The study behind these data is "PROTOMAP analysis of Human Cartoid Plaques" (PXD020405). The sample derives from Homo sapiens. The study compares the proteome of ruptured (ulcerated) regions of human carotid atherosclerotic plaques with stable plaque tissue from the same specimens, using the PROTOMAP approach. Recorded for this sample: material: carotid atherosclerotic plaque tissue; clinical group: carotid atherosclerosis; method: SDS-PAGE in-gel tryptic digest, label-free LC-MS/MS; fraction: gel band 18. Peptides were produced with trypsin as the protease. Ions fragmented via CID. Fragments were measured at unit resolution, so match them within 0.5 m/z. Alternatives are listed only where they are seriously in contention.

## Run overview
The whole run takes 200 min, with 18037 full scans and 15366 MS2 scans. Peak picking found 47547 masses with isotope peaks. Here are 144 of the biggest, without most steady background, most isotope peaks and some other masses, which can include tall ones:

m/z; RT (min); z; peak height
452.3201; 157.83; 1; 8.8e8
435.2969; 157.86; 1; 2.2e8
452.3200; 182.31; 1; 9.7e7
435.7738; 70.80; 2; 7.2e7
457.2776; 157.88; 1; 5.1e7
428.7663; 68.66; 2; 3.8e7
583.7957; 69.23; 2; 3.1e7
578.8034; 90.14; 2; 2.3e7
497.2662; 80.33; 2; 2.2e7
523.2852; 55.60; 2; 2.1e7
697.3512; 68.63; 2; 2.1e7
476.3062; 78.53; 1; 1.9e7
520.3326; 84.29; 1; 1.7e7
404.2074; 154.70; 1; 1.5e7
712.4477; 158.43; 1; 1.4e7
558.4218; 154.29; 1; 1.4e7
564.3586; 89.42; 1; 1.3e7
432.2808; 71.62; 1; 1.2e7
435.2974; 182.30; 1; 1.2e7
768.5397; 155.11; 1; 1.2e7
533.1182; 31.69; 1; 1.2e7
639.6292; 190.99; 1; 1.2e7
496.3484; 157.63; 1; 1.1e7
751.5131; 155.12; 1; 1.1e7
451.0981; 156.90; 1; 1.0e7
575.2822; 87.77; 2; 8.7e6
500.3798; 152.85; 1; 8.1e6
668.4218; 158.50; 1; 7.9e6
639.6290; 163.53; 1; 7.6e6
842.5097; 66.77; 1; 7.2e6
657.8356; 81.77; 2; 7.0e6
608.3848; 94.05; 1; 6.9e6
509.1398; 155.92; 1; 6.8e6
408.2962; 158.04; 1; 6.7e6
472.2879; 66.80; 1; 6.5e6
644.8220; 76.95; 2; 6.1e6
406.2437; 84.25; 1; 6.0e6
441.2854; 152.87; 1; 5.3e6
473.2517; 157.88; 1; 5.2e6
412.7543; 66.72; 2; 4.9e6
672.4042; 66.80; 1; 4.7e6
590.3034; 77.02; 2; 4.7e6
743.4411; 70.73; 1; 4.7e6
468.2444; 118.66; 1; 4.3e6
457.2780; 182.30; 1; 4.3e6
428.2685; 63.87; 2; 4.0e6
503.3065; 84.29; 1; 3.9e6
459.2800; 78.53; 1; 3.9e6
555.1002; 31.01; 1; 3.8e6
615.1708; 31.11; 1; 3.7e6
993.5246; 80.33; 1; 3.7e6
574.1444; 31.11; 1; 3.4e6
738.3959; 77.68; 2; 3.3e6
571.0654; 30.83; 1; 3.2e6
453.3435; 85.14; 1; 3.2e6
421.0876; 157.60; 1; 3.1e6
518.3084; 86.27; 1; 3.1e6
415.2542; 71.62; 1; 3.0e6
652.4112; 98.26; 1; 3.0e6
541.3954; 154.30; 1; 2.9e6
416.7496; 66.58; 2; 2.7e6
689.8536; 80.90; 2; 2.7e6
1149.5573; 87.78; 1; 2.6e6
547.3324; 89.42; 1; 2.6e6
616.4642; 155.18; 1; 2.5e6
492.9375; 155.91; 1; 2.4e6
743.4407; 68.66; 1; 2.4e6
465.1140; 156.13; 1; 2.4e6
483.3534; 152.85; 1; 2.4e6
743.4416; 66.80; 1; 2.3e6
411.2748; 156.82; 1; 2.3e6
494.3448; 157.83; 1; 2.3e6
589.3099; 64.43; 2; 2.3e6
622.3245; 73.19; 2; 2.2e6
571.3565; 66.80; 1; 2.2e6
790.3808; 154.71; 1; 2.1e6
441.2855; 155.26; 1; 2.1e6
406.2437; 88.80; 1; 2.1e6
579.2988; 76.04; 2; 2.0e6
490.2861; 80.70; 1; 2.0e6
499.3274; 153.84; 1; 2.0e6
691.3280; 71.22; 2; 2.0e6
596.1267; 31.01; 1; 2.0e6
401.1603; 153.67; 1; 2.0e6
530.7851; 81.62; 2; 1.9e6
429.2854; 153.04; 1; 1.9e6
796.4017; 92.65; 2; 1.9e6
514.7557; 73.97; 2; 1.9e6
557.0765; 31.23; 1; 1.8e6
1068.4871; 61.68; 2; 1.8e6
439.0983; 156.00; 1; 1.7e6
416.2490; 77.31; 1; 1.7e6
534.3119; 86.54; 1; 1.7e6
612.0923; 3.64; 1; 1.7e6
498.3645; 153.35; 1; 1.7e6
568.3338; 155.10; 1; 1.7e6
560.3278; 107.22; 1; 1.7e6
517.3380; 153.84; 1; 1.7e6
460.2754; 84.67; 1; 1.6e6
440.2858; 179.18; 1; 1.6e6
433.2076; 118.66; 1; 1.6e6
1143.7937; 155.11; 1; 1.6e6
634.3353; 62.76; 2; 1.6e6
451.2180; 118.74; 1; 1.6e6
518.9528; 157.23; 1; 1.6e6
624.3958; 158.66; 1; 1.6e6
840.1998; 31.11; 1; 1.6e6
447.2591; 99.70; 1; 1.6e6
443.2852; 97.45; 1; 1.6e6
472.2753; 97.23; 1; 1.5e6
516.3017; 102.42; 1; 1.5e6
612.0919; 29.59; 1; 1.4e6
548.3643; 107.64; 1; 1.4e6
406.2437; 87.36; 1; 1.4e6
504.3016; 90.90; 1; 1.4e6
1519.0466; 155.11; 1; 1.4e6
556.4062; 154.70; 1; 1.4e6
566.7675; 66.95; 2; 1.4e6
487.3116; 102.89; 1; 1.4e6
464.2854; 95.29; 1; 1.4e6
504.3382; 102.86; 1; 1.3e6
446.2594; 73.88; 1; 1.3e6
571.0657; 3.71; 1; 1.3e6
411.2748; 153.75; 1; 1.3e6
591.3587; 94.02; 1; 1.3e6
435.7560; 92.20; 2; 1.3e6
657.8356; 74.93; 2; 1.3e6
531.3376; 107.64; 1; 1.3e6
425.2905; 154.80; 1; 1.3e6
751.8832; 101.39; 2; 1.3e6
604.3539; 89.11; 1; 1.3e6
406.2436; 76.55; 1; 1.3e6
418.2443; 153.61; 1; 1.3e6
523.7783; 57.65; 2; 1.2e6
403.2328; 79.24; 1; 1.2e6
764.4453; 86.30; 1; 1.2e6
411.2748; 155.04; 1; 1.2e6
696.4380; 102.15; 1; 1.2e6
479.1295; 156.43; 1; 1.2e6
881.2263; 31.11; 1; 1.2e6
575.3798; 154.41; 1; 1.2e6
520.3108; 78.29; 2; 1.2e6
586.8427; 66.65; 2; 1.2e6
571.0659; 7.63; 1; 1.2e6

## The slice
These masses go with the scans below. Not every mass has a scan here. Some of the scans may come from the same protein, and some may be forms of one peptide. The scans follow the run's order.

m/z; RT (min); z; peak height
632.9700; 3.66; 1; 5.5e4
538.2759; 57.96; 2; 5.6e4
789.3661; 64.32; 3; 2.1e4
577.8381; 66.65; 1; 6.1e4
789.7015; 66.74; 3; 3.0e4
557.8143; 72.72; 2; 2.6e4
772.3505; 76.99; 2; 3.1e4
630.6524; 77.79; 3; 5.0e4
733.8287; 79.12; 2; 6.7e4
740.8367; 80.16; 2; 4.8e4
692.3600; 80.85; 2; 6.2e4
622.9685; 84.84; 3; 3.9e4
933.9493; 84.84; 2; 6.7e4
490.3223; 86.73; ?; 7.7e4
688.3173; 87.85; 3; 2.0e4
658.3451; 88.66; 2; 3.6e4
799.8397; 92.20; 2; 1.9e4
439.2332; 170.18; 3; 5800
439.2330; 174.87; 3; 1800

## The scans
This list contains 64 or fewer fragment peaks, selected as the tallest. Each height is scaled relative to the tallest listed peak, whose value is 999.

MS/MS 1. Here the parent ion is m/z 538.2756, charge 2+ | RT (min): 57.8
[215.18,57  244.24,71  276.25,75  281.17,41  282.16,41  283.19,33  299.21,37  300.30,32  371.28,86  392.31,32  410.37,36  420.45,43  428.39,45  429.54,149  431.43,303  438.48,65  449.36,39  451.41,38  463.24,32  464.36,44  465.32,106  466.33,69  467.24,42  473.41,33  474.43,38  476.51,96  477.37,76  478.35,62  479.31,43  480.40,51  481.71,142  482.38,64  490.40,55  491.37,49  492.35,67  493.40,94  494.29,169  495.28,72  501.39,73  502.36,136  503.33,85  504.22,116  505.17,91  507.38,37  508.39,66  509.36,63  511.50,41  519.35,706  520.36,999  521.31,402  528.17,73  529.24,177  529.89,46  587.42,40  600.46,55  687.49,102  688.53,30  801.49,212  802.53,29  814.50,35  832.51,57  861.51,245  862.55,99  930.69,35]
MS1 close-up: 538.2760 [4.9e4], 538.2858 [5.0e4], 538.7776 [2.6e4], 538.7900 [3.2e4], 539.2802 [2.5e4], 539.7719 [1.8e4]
Fragment annotation: 244.24 (y_2 +PK), 428.39 (y_4 +AL), 600.46 (y_6 +GD), 687.49 (y_7 +S), 861.51 (y_8 +C(+71.04)), 431.43 (y_8++), 481.71 (y_9++ +T), 215.18 (b_2 +IT), 476.51 (b_4 +C(+71.04)S), 832.51 (b_8), 410.37 (y_4-H2O), 371.28 (b_3-H2O), 814.50 (b_8-H2O), 529.24 (precursor-H2O++), 688.53 (y_7 13C), 862.55 (y_8 13C)
Leading candidate: ITC(+71.04)SGDALPK (confidence 0.90)
Source protein: Immunoglobulin lambda variable 3-10 (IGLV3-10, A0A075B6K4) (or a close relative)

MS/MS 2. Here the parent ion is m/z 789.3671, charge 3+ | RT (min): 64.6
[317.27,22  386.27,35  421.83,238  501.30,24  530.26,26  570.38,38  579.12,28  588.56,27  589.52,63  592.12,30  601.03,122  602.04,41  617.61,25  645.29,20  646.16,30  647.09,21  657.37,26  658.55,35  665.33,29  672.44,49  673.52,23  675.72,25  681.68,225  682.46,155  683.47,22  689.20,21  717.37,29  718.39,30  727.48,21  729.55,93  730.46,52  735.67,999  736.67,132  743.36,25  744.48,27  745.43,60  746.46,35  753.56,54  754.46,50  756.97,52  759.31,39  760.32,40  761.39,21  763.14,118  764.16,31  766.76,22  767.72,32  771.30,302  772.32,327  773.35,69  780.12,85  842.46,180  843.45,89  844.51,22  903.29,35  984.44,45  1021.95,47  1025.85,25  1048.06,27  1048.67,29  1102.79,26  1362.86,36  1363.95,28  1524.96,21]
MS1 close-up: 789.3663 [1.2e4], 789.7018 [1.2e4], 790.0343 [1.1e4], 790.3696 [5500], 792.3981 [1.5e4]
Fragment annotation: 672.44 (y_11++), 501.30 (b_5), 681.68 (b_12-H2O++ or b_12-NH3++)
Leading candidate: AQTTVTC(+57.02)MENGWSPTPRC(+57.02)IR selected as M+1 (confidence 0.40)
Source protein: Complement factor H (CFH, P08603), if the peptide is right

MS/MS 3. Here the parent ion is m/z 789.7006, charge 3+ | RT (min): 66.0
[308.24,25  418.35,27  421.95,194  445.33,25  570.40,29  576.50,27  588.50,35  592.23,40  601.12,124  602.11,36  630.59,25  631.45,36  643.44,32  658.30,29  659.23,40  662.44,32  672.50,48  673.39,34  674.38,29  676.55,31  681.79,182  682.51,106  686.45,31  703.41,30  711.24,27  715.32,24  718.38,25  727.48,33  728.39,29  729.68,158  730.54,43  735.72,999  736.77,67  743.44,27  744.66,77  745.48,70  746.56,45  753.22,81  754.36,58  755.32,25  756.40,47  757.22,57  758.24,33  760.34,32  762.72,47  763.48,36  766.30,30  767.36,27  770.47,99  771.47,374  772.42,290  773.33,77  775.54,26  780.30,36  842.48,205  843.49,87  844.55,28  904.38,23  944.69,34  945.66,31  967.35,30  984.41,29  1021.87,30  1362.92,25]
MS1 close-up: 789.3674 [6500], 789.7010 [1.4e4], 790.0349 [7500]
Fragment annotation: 588.50 (y_5), 715.32 (b_6), 570.40 (y_5-H2O), 753.22 (y_14-H2O++), 682.51 (b_12-H2O++)
Leading candidate: QDDIKDESSEFSSHSSQSILK (confidence 0.15); else VLSC(+57.02)SPEAM(+15.99)SKRQTVEDC(+57.02)PR selected as M+1 (confidence 0.15)
More than one peptide fits the precursor and some of the fragments.

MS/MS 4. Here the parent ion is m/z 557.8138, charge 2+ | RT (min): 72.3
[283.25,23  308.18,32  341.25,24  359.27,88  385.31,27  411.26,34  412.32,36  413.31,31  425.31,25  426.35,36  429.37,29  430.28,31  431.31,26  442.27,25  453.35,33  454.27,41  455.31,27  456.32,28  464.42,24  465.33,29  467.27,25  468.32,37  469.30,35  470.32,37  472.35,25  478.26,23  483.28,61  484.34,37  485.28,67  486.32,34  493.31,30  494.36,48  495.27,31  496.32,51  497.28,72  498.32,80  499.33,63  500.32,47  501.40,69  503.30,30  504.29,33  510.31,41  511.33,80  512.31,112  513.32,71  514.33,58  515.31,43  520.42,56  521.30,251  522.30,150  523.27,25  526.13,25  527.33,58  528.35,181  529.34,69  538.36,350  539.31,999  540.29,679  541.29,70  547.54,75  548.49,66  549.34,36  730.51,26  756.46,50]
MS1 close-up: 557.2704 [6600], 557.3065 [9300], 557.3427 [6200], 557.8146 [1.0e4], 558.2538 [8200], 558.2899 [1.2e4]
Fragment annotation: 359.27 (y_3 +PDK), 456.32 (b_4), 527.33 (b_5 +A), 510.31 (b_5-NH3)
Leading candidate: AIRDAKTPDK (confidence 0.80)

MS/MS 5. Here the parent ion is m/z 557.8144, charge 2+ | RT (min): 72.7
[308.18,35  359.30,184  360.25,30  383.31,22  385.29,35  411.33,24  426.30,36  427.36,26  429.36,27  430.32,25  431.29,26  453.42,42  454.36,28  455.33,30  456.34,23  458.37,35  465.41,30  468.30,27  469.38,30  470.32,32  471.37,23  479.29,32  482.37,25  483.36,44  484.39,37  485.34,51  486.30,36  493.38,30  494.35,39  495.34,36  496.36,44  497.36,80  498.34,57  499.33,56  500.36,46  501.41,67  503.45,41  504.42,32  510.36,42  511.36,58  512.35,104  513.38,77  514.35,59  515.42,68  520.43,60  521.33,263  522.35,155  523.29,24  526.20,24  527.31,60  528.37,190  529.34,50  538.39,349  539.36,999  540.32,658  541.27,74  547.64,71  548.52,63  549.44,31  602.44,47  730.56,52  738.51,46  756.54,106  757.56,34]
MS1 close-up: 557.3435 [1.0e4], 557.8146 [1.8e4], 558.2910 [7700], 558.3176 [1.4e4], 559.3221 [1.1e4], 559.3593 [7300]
Fragment annotation: 359.30 (y_3 +PDK), 527.31 (b_5), 756.54 (b_7 +KT), 510.36 (b_5-NH3), 738.51 (b_7-H2O), 360.25 (y_3 13C), 757.56 (b_7 13C)
Leading candidate: AIRDAKTPDK (confidence 0.80)

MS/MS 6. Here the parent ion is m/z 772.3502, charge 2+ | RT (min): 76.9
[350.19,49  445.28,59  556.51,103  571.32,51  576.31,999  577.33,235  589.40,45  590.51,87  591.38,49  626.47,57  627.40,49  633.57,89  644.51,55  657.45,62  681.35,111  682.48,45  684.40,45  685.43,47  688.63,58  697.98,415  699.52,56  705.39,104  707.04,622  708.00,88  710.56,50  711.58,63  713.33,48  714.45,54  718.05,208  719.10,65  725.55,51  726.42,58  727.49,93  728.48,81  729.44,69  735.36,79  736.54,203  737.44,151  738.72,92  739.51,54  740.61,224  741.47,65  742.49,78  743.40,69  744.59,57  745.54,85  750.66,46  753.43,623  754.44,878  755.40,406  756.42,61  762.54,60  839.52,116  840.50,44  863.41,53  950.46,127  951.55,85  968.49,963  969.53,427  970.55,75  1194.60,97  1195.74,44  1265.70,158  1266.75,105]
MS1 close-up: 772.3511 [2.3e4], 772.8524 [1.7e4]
Fragment annotation: 350.19 (y_3 +AM(+15.99)L), 576.31 (y_5 +PE), 705.39 (y_6 +E), 863.41 (y_8 +GT), 681.35 (b_6), 839.52 (b_8 +GT), 968.49 (b_9 +E), 1194.60 (b_11 +PE), 1265.70 (b_12 +A), 633.57 (b_12++), 707.04 (b_13++ +M(+15.99)), 950.46 (b_9-H2O), 577.33 (y_5 13C), 682.48 (b_6 13C), 840.50 (b_8 13C), 951.55 (b_9-H2O 13C), 969.53 (b_9 13C), 1195.74 (b_11 13C), 1266.75 (b_12 13C)
Leading candidate: VHVSEEGTEPEAM(+15.99)L (confidence 0.99)
Source protein: Gelsolin (GSN, P06396)

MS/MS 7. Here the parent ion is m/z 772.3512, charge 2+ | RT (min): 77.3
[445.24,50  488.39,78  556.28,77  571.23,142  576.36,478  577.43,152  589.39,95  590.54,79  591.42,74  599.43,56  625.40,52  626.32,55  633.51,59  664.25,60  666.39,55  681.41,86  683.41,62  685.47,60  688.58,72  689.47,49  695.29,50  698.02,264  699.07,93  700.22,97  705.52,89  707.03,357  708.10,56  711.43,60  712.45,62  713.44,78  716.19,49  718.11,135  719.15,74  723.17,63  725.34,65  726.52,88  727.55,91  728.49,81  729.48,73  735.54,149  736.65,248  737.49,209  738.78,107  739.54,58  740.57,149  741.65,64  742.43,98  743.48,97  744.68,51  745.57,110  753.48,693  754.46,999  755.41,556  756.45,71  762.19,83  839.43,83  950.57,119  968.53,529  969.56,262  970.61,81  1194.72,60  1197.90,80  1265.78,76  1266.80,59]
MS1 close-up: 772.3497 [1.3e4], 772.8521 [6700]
The same precursor as scan 6 and at about the same time. Shared peaks include that scan's b_6, b_8, b_9, b_11, b_12, b_13++, y_5 and y_6.
Fragment annotation: 576.36 (y_5), 705.52 (y_6 +E), 723.17 (y_13++), 681.41 (b_6), 839.43 (b_8 +GT), 968.53 (b_9 +E), 1194.72 (b_11 +PE), 1265.78 (b_12 +A), 707.03 (b_13++ +M(+15.99)), 950.57 (b_9-H2O), 577.43 (y_5 13C), 969.56 (b_9 13C), 1266.80 (b_12 13C)
Leading candidate: VHVSEEGTEPEAM(+15.99)L (confidence 0.99)
Source protein: Gelsolin (GSN, P06396)

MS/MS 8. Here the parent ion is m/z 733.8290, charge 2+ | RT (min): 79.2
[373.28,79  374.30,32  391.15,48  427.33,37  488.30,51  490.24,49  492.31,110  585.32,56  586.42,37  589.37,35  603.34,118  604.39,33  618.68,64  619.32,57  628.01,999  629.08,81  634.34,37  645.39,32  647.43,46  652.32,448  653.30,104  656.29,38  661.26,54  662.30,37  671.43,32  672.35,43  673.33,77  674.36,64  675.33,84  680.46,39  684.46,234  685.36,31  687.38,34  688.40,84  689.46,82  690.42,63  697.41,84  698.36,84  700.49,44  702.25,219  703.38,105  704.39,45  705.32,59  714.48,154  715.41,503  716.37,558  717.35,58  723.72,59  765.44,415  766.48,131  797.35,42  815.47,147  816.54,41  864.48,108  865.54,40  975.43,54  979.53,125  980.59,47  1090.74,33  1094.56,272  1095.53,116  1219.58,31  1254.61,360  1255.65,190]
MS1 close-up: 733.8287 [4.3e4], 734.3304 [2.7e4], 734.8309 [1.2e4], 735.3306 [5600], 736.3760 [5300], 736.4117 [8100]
Fragment annotation: 492.31 (y_4), 652.32 (y_5 +C(+57.02)), 765.44 (y_6 +I), 864.48 (y_7 +V), 979.53 (y_8 +D), 1094.56 (y_9 +D), 1254.61 (y_10 +C(+57.02)), 628.01 (y_10++), 373.28 (b_3 +VLC(+57.02)), 488.30 (b_4 +D), 603.34 (b_5 +D), 702.25 (b_6 +V), 815.47 (b_7 +I), 975.43 (b_8 +C(+57.02)), 1219.58 (b_10 +DE), 634.34 (y_5-H2O), 675.33 (y_11-H2O++), 585.32 (b_5-H2O), 684.46 (y_11++ or b_6-H2O), 604.39 (b_5 13C), 653.30 (y_5 13C), 703.38 (b_6 13C), 766.48 (y_6 13C), 816.54 (b_7 13C), 865.54 (y_7 13C), 980.59 (y_8 13C), 1095.53 (y_9 13C), 1255.65 (y_10 13C)
Leading candidate: VLC(+57.02)DDVIC(+57.02)DETK (confidence 0.99)
Source protein: Collagen alpha-1(I) chain (COL1A1, P02452)

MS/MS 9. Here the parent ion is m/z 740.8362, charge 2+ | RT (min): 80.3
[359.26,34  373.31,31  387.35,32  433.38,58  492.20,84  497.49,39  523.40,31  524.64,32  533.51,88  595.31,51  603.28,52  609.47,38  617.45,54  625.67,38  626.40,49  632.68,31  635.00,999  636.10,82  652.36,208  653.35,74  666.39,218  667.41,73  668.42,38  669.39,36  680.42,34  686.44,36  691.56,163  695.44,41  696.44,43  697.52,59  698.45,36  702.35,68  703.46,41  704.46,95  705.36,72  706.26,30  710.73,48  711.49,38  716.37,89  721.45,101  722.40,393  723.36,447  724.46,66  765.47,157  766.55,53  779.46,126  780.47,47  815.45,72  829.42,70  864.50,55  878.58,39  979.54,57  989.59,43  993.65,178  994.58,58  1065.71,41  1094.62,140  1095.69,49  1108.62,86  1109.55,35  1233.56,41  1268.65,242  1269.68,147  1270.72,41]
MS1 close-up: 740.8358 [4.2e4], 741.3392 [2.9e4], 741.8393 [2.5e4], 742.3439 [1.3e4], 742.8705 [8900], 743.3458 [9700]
Fragment annotation: no assignments
Leading candidate: no confident match

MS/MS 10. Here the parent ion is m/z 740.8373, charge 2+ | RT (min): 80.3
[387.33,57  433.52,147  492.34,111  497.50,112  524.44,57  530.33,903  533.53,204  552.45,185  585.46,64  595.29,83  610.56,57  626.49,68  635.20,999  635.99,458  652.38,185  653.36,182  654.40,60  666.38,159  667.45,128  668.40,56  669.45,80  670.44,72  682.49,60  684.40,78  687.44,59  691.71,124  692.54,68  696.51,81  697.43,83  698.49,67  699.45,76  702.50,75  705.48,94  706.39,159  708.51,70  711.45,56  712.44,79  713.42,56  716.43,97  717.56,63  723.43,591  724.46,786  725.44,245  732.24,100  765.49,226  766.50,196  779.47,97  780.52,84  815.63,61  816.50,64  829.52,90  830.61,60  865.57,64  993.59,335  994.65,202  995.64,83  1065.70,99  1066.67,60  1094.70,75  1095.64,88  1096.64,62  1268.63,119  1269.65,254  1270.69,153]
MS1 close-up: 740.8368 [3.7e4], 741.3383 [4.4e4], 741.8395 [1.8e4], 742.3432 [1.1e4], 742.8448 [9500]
Fragment annotation: no assignments
Leading candidate: no reliable match

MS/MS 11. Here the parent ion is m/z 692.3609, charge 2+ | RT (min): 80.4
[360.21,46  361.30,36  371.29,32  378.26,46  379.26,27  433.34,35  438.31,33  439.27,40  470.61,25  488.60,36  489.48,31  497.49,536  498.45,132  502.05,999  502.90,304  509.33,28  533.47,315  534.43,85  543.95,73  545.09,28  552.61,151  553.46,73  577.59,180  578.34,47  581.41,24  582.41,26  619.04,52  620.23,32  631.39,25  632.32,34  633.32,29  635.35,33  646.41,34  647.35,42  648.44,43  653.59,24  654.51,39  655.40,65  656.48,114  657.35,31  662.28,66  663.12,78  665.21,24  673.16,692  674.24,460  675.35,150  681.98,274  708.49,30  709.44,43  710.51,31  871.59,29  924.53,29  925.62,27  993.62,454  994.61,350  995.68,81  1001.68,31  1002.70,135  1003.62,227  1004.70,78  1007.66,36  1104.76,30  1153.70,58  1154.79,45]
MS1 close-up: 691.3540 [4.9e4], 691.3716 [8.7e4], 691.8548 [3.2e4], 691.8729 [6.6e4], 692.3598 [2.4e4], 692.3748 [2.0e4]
Fragment annotation: no assignments
Leading candidate: no peptide assigned

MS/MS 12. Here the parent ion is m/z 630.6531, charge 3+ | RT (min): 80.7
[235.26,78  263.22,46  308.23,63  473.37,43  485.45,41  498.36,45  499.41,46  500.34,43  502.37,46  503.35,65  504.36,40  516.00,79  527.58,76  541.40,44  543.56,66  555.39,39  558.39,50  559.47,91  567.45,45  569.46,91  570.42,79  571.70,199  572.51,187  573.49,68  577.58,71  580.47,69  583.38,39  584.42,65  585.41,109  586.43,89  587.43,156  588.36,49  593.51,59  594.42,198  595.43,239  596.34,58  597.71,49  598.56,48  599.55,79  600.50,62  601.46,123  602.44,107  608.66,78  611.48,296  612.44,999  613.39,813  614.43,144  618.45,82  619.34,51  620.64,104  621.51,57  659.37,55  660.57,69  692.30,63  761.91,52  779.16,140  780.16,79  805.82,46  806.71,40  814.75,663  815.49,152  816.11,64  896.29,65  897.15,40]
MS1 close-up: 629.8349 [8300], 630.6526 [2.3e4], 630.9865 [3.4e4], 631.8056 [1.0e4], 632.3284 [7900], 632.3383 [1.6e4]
Fragment annotation: 618.45 (y_5), 814.75 (b_20++), 601.46 (y_14++ or b_16++)
Leading candidate: MAAAAMAAAAGGGAGAARSLSR (confidence 0.55)
Source protein: ADP-ribosylhydrolase ARH3 (ADPRS, Q9NX46), if the peptide is right

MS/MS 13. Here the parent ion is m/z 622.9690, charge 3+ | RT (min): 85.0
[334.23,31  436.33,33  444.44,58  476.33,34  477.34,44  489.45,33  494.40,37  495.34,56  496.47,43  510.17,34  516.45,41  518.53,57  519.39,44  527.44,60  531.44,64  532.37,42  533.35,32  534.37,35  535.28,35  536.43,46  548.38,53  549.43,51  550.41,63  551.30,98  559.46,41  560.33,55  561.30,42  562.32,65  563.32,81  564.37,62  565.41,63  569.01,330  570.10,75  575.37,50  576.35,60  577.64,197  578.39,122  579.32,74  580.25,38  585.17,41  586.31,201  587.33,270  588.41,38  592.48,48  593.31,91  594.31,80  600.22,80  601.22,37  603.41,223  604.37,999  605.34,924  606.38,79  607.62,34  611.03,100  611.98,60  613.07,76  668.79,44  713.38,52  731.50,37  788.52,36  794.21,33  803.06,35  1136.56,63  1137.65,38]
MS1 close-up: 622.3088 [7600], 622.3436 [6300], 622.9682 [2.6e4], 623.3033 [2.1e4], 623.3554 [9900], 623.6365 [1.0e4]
Fragment annotation: 476.33 (y_8++), 1136.56 (y_10 +GK), 569.01 (y_10++), 603.41 (b_6), 1137.65 (y_10 13C)
Leading candidate: SAELSDQGKTTTDEEKK (confidence 0.90)
Source protein: Mediator of RNA polymerase II transcription subunit 12-like protein (MED12L, Q86YW9)

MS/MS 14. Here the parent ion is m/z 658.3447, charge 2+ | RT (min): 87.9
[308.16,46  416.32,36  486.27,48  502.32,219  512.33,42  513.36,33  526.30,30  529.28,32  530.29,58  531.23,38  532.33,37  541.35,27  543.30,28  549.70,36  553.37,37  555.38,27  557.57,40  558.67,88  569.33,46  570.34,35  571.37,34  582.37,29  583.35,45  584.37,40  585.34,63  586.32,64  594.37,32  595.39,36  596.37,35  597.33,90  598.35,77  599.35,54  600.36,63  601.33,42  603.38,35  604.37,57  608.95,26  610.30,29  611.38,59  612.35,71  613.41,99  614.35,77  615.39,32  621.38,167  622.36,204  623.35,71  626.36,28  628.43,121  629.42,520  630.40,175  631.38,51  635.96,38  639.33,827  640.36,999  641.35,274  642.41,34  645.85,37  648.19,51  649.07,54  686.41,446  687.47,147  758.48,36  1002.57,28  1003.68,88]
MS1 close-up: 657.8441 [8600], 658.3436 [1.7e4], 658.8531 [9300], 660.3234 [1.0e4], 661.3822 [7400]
Fragment annotation: 416.32 (y_3 +QLR), 629.42 (y_5 +GR), 758.48 (y_6 +E), 541.35 (b_5-NH3), 630.40 (y_5 13C)
Leading candidate: NSAREEGRQLR (confidence 0.90)
Source protein: Coiled-coil domain-containing protein 102B (CCDC102B, Q68D86)

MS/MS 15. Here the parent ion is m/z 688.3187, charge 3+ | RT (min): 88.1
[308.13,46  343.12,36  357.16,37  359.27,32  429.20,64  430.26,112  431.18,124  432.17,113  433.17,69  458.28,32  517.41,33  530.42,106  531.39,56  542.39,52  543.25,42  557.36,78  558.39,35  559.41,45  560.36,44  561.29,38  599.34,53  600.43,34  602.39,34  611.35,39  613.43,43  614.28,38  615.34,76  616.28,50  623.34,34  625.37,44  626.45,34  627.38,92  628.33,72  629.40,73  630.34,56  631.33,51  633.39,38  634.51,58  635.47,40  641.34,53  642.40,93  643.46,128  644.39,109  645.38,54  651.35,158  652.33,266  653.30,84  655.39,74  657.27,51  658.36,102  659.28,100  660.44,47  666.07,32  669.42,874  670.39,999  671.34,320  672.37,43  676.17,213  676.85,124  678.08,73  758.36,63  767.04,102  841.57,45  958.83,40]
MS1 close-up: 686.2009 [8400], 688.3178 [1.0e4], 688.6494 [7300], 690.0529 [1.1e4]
Fragment annotation: 658.36 (b_5)
Leading candidate: YTDYDSNSEEALPASGKSK selected as M+1 (confidence 0.50)
Source protein: Peroxisome proliferator-activated receptor gamma coactivator 1-beta (PPARGC1B, Q86YN6), if the peptide is right

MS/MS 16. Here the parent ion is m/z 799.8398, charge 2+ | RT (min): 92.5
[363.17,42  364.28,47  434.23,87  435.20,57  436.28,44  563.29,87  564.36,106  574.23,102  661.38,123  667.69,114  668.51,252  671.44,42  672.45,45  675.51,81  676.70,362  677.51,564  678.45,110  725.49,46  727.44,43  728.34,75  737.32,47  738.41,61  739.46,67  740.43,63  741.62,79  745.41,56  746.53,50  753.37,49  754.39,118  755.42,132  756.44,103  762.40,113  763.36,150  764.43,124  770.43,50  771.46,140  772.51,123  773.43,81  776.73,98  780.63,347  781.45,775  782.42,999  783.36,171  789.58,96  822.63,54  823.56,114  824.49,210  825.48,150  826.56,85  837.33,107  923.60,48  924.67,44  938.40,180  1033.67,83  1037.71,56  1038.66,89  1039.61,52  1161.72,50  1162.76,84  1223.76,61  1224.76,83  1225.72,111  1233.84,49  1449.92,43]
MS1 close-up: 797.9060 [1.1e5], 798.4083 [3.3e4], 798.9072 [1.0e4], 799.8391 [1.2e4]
Fragment annotation: 763.36 (y_7), 1223.76 (y_11), 745.41 (y_7-H2O), 676.70 (y_12++ or y_6)
Leading candidate: DMQ(+0.98)PSM(+15.99)ESDMALVK (confidence 0.35); else M(+15.99)VETALTPDAC(+57.02)YPD (confidence 0.05)
More than one peptide fits the precursor and some of the fragments.
Source protein: Microtubule-associated protein 4 (MAP4, P27816), if the peptide is right

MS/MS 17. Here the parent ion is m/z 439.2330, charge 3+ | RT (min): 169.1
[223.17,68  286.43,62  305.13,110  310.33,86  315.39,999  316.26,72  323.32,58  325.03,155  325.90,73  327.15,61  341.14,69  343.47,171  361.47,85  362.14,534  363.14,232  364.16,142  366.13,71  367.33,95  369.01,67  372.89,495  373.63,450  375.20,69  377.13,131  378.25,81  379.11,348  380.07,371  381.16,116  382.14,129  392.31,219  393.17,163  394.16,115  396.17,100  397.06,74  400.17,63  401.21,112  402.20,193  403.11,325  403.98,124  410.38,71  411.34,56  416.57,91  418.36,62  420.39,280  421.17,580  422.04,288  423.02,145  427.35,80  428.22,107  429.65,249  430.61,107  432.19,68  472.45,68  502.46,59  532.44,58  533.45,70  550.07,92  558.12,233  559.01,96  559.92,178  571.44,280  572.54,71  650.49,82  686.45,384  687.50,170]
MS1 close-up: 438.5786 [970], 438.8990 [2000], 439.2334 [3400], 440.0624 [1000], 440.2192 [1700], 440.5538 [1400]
Fragment annotation: 416.57 (y_3 +QLR), 315.39 (y_5++ +GR), 380.07 (y_6++ +E), 558.12 (y_9++ +ARE), 372.89 (b_7++), 571.44 (b_10++ +RQL)
Leading candidate: NSAREEGRQLR (confidence 0.85)
Source protein: Coiled-coil domain-containing protein 102B (CCDC102B, Q68D86)

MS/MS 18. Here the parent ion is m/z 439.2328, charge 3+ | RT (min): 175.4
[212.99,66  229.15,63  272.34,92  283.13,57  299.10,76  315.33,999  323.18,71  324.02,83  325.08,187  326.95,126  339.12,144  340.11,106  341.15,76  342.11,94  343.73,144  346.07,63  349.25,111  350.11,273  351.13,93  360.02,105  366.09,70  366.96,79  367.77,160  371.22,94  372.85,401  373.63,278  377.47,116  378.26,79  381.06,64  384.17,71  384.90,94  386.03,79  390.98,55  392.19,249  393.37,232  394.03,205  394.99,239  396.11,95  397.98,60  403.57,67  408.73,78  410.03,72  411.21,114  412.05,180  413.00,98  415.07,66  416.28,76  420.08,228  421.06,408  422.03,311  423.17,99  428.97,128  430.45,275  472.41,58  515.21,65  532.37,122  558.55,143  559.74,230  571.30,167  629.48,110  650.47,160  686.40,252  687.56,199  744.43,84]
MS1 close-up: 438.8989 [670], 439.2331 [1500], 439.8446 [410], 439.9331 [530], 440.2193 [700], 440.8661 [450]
Fragment annotation: 272.34 (y_2 +PR), 532.37 (y_4 +PY), 629.48 (y_5 +P), 315.33 (y_5++), 744.43 (y_6 +D), 372.85 (y_6++), 371.22 (b_3 +RVD), 472.41 (b_4 +T), 686.40 (b_6 +VD), 343.73 (b_6++), 392.19 (b_7++ +P)
Leading candidate: RVDTVDPPYPR selected as M+1 (confidence 0.85); else NSAREEGRQLR (confidence 0.10)
More than one peptide fits the precursor and some of the fragments.
Source protein: Vitronectin (VTN, P04004)

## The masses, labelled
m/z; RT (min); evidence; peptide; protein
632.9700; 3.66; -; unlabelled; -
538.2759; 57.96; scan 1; ITC(+71.04)SGDALPK; IGLV3-10 (or a close relative)
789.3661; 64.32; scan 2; AQTTVTC(+57.02)MENGWSPTPRC(+57.02)IR selected as M+1 (only a guess); CFH, if the peptide is right
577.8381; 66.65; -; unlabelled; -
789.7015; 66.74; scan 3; QDDIKDESSEFSSHSSQSILK (only a guess); -
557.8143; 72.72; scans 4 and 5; AIRDAKTPDK (uncertain); -
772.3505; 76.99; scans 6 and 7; VHVSEEGTEPEAM(+15.99)L; GSN
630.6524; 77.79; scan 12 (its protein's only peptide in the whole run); MAAAAMAAAAGGGAGAARSLSR (uncertain); ADPRS, if the peptide is right (rests on one peptide)
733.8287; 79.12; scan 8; VLC(+57.02)DDVIC(+57.02)DETK; COL1A1
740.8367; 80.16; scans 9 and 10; unlabelled; -
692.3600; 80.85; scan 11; unlabelled; -
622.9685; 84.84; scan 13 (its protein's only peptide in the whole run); SAELSDQGKTTTDEEKK; MED12L (rests on one peptide)
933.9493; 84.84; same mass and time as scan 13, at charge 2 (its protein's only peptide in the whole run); SAELSDQGKTTTDEEKK; MED12L (rests on one peptide)
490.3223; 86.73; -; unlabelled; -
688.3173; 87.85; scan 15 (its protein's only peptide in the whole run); YTDYDSNSEEALPASGKSK selected as M+1 (uncertain); PPARGC1B, if the peptide is right (rests on one peptide)
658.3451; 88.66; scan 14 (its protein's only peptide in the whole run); NSAREEGRQLR; CCDC102B (rests on one peptide)
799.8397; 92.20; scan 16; DMQ(+0.98)PSM(+15.99)ESDMALVK (only a guess); MAP4, if the peptide is right
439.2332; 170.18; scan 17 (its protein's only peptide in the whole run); NSAREEGRQLR; CCDC102B (rests on one peptide)
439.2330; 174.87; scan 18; RVDTVDPPYPR selected as M+1; VTN